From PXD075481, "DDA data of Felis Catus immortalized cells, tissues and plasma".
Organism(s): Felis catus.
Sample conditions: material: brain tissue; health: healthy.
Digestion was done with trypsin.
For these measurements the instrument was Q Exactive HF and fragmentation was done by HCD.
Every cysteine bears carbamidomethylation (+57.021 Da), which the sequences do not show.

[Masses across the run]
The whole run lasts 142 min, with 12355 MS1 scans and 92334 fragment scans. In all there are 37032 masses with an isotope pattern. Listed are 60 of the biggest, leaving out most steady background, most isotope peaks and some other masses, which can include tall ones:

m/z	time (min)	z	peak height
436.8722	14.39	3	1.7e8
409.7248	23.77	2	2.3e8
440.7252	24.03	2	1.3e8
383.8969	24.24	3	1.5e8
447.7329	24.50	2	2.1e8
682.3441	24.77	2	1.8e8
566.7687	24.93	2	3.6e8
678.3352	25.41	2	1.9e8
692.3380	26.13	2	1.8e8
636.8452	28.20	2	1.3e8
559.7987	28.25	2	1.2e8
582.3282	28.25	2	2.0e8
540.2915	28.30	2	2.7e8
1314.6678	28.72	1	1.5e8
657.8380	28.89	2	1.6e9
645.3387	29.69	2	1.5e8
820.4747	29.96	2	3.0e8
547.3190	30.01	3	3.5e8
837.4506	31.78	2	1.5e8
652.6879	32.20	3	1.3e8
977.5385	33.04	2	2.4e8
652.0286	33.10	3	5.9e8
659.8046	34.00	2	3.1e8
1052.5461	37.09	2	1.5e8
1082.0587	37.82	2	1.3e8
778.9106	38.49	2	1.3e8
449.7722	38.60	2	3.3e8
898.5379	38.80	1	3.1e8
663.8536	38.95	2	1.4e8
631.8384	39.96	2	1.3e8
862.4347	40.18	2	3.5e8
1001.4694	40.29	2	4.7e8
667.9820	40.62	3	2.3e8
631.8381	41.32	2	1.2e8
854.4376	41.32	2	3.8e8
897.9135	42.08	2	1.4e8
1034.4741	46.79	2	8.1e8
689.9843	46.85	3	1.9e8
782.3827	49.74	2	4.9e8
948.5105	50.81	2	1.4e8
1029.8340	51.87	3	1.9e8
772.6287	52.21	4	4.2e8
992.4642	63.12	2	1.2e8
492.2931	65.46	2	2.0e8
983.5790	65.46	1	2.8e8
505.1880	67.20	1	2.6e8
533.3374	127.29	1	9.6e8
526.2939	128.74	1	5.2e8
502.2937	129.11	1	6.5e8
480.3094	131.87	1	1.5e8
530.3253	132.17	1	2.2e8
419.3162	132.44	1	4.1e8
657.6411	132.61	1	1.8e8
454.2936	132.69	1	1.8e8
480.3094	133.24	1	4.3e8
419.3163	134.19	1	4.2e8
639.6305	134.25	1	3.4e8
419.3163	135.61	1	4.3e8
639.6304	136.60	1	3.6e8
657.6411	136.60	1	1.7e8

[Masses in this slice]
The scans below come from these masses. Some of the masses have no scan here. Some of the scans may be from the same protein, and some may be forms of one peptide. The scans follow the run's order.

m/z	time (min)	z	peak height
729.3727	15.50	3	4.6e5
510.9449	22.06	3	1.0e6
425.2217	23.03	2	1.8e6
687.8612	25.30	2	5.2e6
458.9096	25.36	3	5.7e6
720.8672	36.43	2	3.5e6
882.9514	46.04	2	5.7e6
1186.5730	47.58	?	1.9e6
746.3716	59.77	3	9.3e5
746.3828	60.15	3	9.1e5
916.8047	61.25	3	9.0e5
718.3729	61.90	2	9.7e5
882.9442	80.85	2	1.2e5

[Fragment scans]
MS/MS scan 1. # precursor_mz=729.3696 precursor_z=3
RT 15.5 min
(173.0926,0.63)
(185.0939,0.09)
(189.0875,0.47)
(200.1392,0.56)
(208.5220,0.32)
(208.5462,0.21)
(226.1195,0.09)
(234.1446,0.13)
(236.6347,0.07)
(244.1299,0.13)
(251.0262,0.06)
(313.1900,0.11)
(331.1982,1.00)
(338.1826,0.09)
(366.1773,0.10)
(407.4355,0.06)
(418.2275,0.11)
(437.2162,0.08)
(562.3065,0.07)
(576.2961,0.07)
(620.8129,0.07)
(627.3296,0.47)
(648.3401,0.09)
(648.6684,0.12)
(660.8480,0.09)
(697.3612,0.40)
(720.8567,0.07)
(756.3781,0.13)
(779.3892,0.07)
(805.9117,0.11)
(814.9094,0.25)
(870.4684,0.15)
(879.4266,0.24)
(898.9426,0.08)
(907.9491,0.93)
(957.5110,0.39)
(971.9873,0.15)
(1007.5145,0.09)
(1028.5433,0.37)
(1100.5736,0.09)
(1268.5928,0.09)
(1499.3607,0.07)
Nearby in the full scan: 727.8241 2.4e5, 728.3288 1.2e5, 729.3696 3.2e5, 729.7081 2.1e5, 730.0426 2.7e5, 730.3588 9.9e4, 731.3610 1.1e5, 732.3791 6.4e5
Call: TAAKGEATAERPGEAAVASSPSK (99%)
Marked peaks:
173.0926 b2
185.0939 int. SP
200.1392 int. AK
226.1195 b3-H2O
234.1446 y2
244.1299 b3
313.1900 y3-H2O
331.1982 y3
338.1826 y7^2
418.2275 y4
576.2961 y6
620.8129 b13^2
720.8567 b15^2
756.3781 b16^2
779.3892 y16^2
805.9117 b17^2
814.9094 y17^2
879.4266 y18^2
898.9426 y19-H2O^2
907.9491 y19^2
971.9873 y20^2
1007.5145 y21^2
1100.5736 y12

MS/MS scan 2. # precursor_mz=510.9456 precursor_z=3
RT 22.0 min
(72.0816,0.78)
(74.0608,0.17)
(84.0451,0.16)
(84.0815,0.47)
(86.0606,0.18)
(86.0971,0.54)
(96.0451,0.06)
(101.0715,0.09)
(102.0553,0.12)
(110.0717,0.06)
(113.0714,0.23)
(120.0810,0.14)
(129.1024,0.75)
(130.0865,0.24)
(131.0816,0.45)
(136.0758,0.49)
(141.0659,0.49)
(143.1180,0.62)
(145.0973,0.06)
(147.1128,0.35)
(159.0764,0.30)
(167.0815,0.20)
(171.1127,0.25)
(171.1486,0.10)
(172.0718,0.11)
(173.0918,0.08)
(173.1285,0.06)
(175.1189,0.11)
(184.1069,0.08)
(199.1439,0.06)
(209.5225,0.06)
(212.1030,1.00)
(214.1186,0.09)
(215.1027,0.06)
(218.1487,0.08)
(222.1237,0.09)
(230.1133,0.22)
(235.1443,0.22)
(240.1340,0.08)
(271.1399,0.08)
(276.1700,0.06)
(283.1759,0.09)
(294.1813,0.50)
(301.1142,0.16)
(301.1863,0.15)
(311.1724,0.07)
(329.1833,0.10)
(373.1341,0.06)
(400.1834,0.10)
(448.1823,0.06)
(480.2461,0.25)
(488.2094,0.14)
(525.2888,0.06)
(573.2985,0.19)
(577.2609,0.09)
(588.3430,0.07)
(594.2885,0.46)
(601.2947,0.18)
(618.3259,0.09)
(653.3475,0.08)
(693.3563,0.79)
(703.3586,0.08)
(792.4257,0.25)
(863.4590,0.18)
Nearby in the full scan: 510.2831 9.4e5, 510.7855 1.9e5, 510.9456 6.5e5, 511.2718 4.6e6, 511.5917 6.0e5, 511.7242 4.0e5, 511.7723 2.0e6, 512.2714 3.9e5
Call: RDESLKVDEQLAK (99%)
Marked peaks:
72.0816 imm V
74.0608 y1^2
84.0451 imm E-H2O
84.0815 imm K-NH3
86.0971 imm L/I
101.0715 imm Q
102.0553 imm E
129.1024 y1-H2O
130.0865 y1-NH3
147.1128 y1
218.1487 y2
488.2094 b4
573.2985 a5
588.3430 y5
601.2947 b5
703.3586 y6
Further peaks fit a co-eluting peptide: GTAVVNGEFK, charge 2, m/z 511.27; its peaks: b2 159.0764, b3 230.1133, y2 294.1813, b4 329.1833, y4 480.2461, y5 594.2885, y6 693.3563, y7 792.4257, y8 863.4590

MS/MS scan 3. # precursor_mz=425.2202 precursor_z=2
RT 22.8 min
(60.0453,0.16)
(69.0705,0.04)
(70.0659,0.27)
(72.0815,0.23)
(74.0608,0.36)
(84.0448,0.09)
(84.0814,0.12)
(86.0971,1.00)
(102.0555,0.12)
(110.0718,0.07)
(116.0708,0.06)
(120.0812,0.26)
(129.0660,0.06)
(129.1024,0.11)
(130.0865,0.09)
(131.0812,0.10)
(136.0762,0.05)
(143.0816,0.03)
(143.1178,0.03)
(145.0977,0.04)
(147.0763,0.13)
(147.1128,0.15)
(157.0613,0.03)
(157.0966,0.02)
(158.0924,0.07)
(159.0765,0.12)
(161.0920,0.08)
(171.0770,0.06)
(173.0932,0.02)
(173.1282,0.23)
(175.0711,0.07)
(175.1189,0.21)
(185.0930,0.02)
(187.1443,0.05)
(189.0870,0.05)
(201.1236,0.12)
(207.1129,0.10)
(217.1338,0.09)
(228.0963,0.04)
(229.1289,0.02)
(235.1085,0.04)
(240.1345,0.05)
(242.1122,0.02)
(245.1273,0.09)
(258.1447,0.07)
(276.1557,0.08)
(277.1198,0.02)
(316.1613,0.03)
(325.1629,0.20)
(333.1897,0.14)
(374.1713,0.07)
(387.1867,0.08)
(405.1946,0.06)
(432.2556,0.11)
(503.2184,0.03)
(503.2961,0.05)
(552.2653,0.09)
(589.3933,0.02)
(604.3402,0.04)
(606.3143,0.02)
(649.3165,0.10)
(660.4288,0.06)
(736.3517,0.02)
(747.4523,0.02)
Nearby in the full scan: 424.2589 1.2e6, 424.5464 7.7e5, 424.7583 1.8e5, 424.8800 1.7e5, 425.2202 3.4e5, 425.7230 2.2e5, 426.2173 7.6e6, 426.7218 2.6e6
Call: ISPFEEK (99%)
Marked peaks:
60.0453 imm S
70.0659 imm P
84.0448 imm E-H2O
84.0814 imm K-NH3
86.0971 imm L/I
102.0555 imm E
120.0812 imm F
129.1024 y1-H2O
130.0865 y1-NH3
147.1128 y1
157.0966 int. SP-CO
173.1282 a2
185.0930 int. SP
201.1236 b2
217.1338 int. PF-CO
245.1273 int. PF
258.1447 y2-H2O
276.1557 y2
277.1198 int. FE
316.1613 y5-H2O^2
325.1629 y5^2
374.1713 int. PFE
387.1867 y3-H2O
405.1946 y3
552.2653 y4
649.3165 y5
736.3517 y6

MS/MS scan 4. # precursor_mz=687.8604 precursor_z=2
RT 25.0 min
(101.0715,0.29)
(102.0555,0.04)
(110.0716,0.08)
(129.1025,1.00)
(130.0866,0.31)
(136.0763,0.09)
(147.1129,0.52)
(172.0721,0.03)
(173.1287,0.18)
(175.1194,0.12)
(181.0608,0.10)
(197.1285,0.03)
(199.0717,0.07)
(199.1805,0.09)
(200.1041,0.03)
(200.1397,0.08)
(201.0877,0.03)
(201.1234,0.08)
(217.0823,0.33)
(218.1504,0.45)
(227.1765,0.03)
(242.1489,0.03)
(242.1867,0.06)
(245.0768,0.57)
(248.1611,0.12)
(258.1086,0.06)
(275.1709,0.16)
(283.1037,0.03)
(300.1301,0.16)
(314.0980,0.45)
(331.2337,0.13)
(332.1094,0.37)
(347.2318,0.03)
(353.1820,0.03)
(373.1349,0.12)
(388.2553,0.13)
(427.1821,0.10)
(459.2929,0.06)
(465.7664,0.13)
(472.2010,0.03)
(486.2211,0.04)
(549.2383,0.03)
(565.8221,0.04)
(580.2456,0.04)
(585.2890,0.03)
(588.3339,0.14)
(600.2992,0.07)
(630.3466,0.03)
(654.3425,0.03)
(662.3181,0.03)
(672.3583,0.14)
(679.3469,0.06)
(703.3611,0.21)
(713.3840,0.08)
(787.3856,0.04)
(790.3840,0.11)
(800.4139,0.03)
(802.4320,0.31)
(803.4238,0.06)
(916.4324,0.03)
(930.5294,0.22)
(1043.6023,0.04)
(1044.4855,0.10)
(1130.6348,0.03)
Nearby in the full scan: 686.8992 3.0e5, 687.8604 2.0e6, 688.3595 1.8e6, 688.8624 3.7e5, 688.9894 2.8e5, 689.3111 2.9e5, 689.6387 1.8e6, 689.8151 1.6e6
Relative to scan 2, the neutral mass is about 156.11 Da lighter. The peaks in common include scan 2's y1, y2, y5 and y6. Shifted by that mass: scan 2's b4 to 332.1094 (b3 here).
Call: DESLKVDEQLAK (99%)
Marked peaks:
101.0715 imm Q
102.0555 imm E
129.1025 y1-H2O
130.0866 y1-NH3
147.1129 y1
200.1397 y2-H2O
201.1234 y2-NH3
217.0823 a2
218.1504 y2
242.1489 int. QL
242.1867 int. LK
245.0768 b2
258.1086 int. EQ
314.0980 b3-H2O
331.2337 y3
332.1094 b3
373.1349 int. DEQ
427.1821 b4-H2O
459.2929 y4
465.7664 y8^2
472.2010 int. VDEQ
486.2211 int. DEQL
565.8221 y10^2
588.3339 y5
630.3466 y11^2
654.3425 b6-H2O
672.3583 b6
679.3469 p-NH3^2
703.3611 y6
787.3856 b7
802.4320 y7
916.4324 b8
930.5294 y8
1043.6023 y9
1044.4855 b9
1130.6348 y10

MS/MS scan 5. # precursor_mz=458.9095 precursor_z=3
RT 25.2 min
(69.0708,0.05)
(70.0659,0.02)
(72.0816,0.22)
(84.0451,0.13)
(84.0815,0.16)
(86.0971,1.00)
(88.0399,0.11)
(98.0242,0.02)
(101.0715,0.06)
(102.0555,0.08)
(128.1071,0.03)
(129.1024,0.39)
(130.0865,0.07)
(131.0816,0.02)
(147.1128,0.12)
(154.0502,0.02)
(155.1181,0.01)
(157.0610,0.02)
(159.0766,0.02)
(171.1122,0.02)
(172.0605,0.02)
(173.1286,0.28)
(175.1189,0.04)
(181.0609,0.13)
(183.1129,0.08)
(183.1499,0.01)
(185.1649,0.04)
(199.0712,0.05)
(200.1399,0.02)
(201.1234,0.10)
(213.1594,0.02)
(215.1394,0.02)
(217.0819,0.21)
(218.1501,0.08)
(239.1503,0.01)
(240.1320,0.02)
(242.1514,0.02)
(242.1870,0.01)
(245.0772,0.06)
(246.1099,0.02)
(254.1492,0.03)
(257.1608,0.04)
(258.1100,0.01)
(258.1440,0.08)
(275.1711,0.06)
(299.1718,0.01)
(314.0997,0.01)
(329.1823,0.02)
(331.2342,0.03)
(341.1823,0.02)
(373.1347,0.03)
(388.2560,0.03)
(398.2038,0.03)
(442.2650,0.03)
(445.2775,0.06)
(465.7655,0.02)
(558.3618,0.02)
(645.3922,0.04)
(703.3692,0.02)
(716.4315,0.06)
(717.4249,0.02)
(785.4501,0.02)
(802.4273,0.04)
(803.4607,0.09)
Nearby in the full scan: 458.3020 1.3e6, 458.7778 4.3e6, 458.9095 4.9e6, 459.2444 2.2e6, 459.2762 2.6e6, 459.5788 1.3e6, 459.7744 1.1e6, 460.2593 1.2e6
The same neutral mass as scan 4, in a different charge state and at about the same time. Shared peaks include that scan's b2, y1, y2, y3, y6, y7 and y8^2.
Call: DESLKVDEQLAK (99%)
Marked peaks:
72.0816 imm V
84.0451 imm E-H2O
84.0815 imm K-NH3
86.0971 imm L/I
88.0399 a1
101.0715 imm Q
102.0555 imm E
129.1024 y1-H2O
130.0865 y1-NH3
147.1128 y1
200.1399 y2-H2O
201.1234 y2-NH3
217.0819 a2
218.1501 y2
242.1514 int. QL
242.1870 int. LK
245.0772 b2
258.1100 int. EQ
314.0997 b3-H2O
331.2342 y3
373.1347 int. DEQ
442.2650 y4-NH3
465.7655 y8^2
703.3692 y6
802.4273 y7
Further peaks fit a co-eluting peptide: ISASLGLQK, charge 2, m/z 458.78; its peaks: y2 275.1711, y3 388.2560, y4 445.2775, y5 558.3618, y6 645.3922, y7 716.4315, y8 803.4607

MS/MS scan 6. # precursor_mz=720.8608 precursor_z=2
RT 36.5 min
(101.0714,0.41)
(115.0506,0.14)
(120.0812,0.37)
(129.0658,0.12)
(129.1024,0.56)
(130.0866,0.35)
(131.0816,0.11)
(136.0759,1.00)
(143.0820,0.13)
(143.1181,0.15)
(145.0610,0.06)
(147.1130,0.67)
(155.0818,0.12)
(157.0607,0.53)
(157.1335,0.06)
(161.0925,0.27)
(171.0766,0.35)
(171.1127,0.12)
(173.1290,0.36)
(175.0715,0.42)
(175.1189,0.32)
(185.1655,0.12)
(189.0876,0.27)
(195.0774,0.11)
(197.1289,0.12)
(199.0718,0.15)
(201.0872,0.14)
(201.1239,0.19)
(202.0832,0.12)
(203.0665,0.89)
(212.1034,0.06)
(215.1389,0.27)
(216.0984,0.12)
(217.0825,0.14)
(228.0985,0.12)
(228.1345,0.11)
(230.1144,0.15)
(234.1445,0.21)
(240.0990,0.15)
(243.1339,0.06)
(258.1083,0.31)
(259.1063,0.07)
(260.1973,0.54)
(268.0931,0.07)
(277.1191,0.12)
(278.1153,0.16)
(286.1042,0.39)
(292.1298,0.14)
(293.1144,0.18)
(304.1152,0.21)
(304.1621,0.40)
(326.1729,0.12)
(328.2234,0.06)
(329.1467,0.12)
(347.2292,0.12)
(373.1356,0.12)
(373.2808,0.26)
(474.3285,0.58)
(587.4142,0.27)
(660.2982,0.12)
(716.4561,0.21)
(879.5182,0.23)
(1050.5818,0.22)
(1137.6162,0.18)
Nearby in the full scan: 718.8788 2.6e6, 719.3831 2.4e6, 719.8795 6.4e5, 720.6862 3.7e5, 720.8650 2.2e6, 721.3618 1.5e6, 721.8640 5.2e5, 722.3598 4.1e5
Call: SDTSGNYEITLLK (99%)
Marked peaks:
129.1024 y1-H2O
130.0866 y1-NH3
136.0759 imm Y
145.0610 int. SG
147.1130 y1
161.0925 int. TS-CO
171.0766 int. TS-H2O
175.0715 a2
189.0876 int. TS
197.1289 int. IT-H2O
199.0718 int. DT-H2O
203.0665 b2
215.1389 int. IT
217.0825 int. DT
243.1339 int. EI
259.1063 int. SGN
260.1973 y2
278.1153 int. NY
286.1042 b3-H2O
293.1144 int. YE
304.1152 b3
328.2234 int. ITL
373.1356 b4-H2O
373.2808 y3
474.3285 y4
587.4142 y5
716.4561 y6
879.5182 y7
1050.5818 y9
1137.6162 y10

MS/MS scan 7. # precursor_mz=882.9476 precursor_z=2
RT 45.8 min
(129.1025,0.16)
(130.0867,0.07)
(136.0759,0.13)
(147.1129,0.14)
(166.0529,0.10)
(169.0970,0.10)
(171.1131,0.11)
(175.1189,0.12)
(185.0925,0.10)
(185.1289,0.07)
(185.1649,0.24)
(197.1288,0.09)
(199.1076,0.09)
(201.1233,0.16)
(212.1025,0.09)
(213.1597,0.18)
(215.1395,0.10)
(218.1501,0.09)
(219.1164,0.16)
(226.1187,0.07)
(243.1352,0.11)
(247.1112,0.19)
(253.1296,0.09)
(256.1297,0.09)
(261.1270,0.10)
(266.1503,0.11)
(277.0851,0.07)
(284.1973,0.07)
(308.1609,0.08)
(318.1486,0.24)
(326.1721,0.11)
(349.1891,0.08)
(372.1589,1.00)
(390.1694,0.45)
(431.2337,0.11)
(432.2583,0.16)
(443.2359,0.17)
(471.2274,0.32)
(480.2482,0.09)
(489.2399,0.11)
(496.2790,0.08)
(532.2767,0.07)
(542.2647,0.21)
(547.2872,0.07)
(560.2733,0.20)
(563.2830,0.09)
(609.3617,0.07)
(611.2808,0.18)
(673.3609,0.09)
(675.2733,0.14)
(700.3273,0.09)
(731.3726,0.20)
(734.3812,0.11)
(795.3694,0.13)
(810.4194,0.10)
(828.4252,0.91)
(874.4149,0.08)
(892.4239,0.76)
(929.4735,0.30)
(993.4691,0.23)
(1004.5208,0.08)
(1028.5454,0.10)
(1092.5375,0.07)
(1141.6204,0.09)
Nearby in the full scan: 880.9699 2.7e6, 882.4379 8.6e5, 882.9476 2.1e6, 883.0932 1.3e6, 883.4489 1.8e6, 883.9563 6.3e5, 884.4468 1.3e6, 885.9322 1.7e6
Call: ELM[+15.9949]VALVTPPAM[+15.9949]FDAK (99%)
Marked peaks:
129.1025 y1-H2O
130.0867 y1-NH3
147.1129 y1
169.0970 int. PA
171.1131 int. VA
185.1289 int. AL
185.1649 int. LV-CO
199.1076 int. TP
201.1233 y2-NH3
213.1597 int. LV
215.1395 a2
218.1501 y2
219.1164 int. M[+15.9949]V-CO
243.1352 b2
247.1112 int. M[+15.9949]V
261.1270 int. LM[+15.9949]
266.1503 int. PPA
284.1973 int. VAL
318.1486 int. M[+15.9949]VA
326.1721 b3-CH4SO
372.1589 b3-H2O
390.1694 b3
431.2337 int. LM[+15.9949]VA
471.2274 b4-H2O
480.2482 y4
489.2399 b4
496.2790 b5-CH4SO
532.2767 a5
542.2647 b5-H2O
560.2733 b5
563.2830 y5-CH4SO
609.3617 b6-CH4SO
673.3609 b6
731.3726 y7-CH4SO
795.3694 y7
828.4252 y8-CH4SO
874.4149 y8-H2O
892.4239 y8
929.4735 y9-CH4SO
993.4691 y9
1028.5454 y10-CH4SO
1092.5375 y10
1141.6204 y11-CH4SO

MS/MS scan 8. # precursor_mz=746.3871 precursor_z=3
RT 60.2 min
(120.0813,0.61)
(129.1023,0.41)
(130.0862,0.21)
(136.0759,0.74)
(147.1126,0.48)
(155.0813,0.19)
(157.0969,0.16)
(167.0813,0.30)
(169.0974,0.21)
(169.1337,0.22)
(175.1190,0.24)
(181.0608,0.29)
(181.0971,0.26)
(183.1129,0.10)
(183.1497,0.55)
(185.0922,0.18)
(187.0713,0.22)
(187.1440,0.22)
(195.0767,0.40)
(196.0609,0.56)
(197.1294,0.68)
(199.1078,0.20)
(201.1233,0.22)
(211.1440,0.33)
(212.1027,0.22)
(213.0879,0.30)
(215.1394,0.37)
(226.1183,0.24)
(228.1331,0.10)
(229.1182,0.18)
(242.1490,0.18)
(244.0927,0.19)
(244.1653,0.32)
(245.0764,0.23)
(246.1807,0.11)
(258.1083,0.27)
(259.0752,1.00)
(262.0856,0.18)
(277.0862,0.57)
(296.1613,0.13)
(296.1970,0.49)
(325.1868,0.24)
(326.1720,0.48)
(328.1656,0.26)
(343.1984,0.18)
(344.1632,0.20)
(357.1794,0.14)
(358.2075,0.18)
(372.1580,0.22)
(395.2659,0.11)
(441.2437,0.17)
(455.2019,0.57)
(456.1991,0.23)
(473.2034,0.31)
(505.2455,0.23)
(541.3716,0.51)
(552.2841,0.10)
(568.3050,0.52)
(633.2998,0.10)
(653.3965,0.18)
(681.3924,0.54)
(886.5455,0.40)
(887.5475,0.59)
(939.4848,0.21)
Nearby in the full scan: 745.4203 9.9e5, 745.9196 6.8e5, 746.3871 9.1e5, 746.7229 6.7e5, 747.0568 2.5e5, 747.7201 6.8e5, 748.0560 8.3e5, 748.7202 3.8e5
Call: IPGSVNIPLDEVGEALQM[+15.9949]NPK (90%)
Marked peaks:
129.1023 y1-H2O
130.0862 y1-NH3
147.1126 y1
183.1497 a2
211.1440 b2
244.1653 y2
358.2075 y3
441.2437 y4-CH4SO
505.2455 y4
568.3050 b6
633.2998 y5
653.3965 a7
681.3924 b7
939.4848 y9-CH4SO

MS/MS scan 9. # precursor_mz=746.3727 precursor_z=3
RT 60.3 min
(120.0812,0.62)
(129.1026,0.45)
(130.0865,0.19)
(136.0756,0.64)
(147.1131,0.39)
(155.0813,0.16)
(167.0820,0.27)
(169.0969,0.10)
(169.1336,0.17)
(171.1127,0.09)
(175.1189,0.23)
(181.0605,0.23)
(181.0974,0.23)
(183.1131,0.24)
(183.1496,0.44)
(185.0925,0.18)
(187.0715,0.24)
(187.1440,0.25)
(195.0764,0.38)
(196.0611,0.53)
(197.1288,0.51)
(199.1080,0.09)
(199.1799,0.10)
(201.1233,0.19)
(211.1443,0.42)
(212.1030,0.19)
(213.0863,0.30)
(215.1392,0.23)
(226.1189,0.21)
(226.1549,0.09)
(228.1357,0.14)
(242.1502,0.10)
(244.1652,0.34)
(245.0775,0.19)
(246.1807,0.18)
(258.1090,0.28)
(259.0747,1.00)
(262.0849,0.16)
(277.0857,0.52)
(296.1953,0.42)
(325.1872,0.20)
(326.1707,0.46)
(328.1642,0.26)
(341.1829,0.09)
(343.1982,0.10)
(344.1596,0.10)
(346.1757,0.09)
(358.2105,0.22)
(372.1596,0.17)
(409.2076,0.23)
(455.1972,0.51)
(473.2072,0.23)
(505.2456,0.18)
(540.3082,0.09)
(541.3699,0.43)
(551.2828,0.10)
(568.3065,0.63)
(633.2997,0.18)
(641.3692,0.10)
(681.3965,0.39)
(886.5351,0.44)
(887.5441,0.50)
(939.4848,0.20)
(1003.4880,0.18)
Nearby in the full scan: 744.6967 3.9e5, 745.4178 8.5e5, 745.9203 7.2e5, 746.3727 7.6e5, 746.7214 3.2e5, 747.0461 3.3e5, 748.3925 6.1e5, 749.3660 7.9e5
Same precursor as scan 8 and at about the same time. The peaks in common include that scan's b2, b6, b7, y1, y2, y3, y4 and y5.
Call: IPGSVNIPLDEVGEALQM[+15.9949]NPK (90%)
Marked peaks:
129.1026 y1-H2O
130.0865 y1-NH3
147.1131 y1
183.1496 a2
211.1443 b2
226.1549 y2-H2O
244.1652 y2
258.1090 int. GEA
325.1872 int. NIP
326.1707 int. PLD
341.1829 y3-NH3
358.2105 y3
409.2076 y7^2
505.2456 y4
551.2828 b6-NH3
568.3065 b6
633.2997 y5
681.3965 b7
939.4848 y9-CH4SO
1003.4880 y9

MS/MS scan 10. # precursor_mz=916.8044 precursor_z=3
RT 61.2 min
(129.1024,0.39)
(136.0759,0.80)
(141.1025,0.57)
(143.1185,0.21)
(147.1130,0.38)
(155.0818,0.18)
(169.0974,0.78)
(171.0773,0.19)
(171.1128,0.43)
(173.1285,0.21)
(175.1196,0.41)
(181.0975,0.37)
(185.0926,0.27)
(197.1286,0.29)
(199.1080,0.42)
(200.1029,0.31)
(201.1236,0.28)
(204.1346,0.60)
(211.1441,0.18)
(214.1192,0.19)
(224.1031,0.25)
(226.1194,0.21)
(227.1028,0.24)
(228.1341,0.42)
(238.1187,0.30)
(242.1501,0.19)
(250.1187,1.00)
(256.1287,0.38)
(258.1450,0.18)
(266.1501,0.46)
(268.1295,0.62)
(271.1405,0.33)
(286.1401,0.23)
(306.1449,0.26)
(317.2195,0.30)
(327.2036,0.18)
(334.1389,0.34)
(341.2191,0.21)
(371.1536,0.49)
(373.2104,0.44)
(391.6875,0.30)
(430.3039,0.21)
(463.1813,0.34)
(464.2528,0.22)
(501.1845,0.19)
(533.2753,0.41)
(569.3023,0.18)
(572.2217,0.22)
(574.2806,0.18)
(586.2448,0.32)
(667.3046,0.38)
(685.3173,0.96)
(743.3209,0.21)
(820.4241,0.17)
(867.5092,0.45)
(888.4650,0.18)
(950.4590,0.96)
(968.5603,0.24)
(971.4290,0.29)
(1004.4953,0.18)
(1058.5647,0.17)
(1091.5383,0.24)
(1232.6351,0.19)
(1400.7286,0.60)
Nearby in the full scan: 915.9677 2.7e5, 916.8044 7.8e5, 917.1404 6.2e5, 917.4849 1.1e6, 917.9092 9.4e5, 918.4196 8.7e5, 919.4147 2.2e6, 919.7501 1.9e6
Call: VPSADSQPPAPTSLPASSGLDDLDLLGK (90%)
Marked peaks:
129.1024 y1-H2O
147.1130 y1
197.1286 b2
204.1346 y2
238.1187 int. PSA-H2O
256.1287 int. PSA
258.1450 int. SGL
266.1501 b3-H2O
268.1295 int. PTS-H2O
286.1401 int. PTS
317.2195 y3
371.1536 int. PSAD
430.3039 y4
464.2528 int. PPAPT
586.2448 int. PSADSQ
667.3046 b7-H2O
685.3173 b7
888.4650 y8
950.4590 b10
1058.5647 y10
1232.6351 y12
1400.7286 y14

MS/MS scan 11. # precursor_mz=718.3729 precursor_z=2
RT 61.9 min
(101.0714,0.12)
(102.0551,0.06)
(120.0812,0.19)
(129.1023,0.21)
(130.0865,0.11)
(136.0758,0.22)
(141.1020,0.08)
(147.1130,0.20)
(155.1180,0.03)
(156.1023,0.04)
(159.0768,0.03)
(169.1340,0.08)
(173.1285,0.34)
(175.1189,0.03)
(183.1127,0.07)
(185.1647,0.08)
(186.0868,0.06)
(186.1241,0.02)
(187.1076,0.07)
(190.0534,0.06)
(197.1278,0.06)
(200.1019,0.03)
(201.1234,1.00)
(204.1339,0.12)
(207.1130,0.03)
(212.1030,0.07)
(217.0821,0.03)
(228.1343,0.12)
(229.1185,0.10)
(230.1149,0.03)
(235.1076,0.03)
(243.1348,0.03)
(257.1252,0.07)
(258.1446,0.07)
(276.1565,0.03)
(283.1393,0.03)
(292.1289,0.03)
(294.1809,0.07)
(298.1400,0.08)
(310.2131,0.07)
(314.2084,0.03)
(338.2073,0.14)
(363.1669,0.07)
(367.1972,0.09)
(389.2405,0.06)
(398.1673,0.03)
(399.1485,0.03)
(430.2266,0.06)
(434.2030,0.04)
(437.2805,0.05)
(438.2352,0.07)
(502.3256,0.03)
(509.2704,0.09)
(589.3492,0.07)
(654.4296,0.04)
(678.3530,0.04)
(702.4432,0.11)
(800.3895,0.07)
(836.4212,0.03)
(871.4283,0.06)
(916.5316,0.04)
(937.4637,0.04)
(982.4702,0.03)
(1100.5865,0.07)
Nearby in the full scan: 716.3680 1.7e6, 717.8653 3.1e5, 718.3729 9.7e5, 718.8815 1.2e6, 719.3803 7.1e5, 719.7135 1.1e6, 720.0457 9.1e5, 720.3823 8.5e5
Call: [-17.0265]-QLIVQAYQAAYGK (99%)
Marked peaks:
101.0714 imm Q
129.1023 y1-H2O
130.0865 y1-NH3
136.0758 imm Y
147.1130 y1
186.1241 y2-H2O
187.1076 y2-NH3
197.1278 a2
204.1339 y2
207.1130 b2-H2O
292.1289 int. AYG
310.2131 a3
338.2073 b3
363.1669 int. QAY
367.1972 y3
434.2030 int. AYQA
437.2805 b4
438.2352 y4
509.2704 y5
800.3895 y7
871.4283 y8
982.4702 y9-NH3

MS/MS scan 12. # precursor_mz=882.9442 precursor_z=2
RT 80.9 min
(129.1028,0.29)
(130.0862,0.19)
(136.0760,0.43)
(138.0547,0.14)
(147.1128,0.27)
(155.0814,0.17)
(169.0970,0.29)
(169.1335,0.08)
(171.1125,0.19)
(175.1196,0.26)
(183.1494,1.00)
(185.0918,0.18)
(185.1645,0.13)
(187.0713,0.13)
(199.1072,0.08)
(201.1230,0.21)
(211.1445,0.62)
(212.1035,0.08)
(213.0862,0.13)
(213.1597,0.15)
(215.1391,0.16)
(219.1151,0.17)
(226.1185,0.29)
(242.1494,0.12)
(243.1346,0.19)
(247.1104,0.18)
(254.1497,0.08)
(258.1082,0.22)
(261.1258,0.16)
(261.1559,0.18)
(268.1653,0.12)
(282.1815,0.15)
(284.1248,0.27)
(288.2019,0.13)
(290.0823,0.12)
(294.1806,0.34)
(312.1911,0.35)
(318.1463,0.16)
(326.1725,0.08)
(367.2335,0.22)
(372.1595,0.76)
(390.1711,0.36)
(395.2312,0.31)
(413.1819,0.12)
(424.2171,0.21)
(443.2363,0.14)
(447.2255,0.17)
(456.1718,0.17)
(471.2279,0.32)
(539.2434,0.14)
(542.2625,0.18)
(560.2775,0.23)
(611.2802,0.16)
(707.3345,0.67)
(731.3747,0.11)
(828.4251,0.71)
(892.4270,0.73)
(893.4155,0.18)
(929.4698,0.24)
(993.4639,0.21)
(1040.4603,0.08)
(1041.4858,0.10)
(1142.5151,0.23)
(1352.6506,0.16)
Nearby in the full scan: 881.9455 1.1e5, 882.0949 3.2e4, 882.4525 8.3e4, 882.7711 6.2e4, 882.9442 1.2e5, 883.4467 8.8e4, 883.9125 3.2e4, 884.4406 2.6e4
The same precursor as scan 7, but 35 min later. The peaks in common include scan 7's b2, b3, b5, y1 and y8.
Call: ELM[+15.9949]VALVTPPAM[+15.9949]FDAK (90%)
Marked peaks:
129.1028 y1-H2O
130.0862 y1-NH3
147.1128 y1
201.1230 y2-NH3
215.1391 a2
243.1346 b2
326.1725 b3-CH4SO
372.1595 b3-H2O
390.1711 b3
395.2312 int. VTPP
471.2279 b4-H2O
542.2625 b5-H2O
560.2775 b5
731.3747 y7-CH4SO
828.4251 y8-CH4SO
892.4270 y8
929.4698 y9-CH4SO

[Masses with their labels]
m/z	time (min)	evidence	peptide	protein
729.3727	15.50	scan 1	TAAKGEATAERPGEAAVASSPSK	MARCKS
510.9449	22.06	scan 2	RDESLKVDEQLAK	ANXA3
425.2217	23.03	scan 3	ISPFEEK	MDH2
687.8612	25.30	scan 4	DESLKVDEQLAK	ANXA3
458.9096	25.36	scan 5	DESLKVDEQLAK	ANXA3
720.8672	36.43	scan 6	SDTSGNYEITLLK	ANXA3
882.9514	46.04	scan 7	ELM[+15.9949]VALVTPPAM[+15.9949]FDAK	ANXA3
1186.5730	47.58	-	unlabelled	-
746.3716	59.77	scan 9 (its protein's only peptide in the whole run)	IPGSVNIPLDEVGEALQM[+15.9949]NPK	PPIF (rests on one peptide)
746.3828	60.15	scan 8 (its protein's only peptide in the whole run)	IPGSVNIPLDEVGEALQM[+15.9949]NPK	PPIF (rests on one peptide)
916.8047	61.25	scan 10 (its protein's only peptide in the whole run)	VPSADSQPPAPTSLPASSGLDDLDLLGK	GGA1 (rests on one peptide)
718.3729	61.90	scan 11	[-17.0265]-QLIVQAYQAAYGK	ANXA3
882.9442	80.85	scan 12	ELM[+15.9949]VALVTPPAM[+15.9949]FDAK	ANXA3

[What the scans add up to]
- Scans 2, 4, 5, 6, 7, 11 and 12: 5 peptides of Annexin (ANXA3, A0ABI7Z9A7). These scans cover residues 200-212, 228-243, 310-322 and 451-463 of its 469 residues.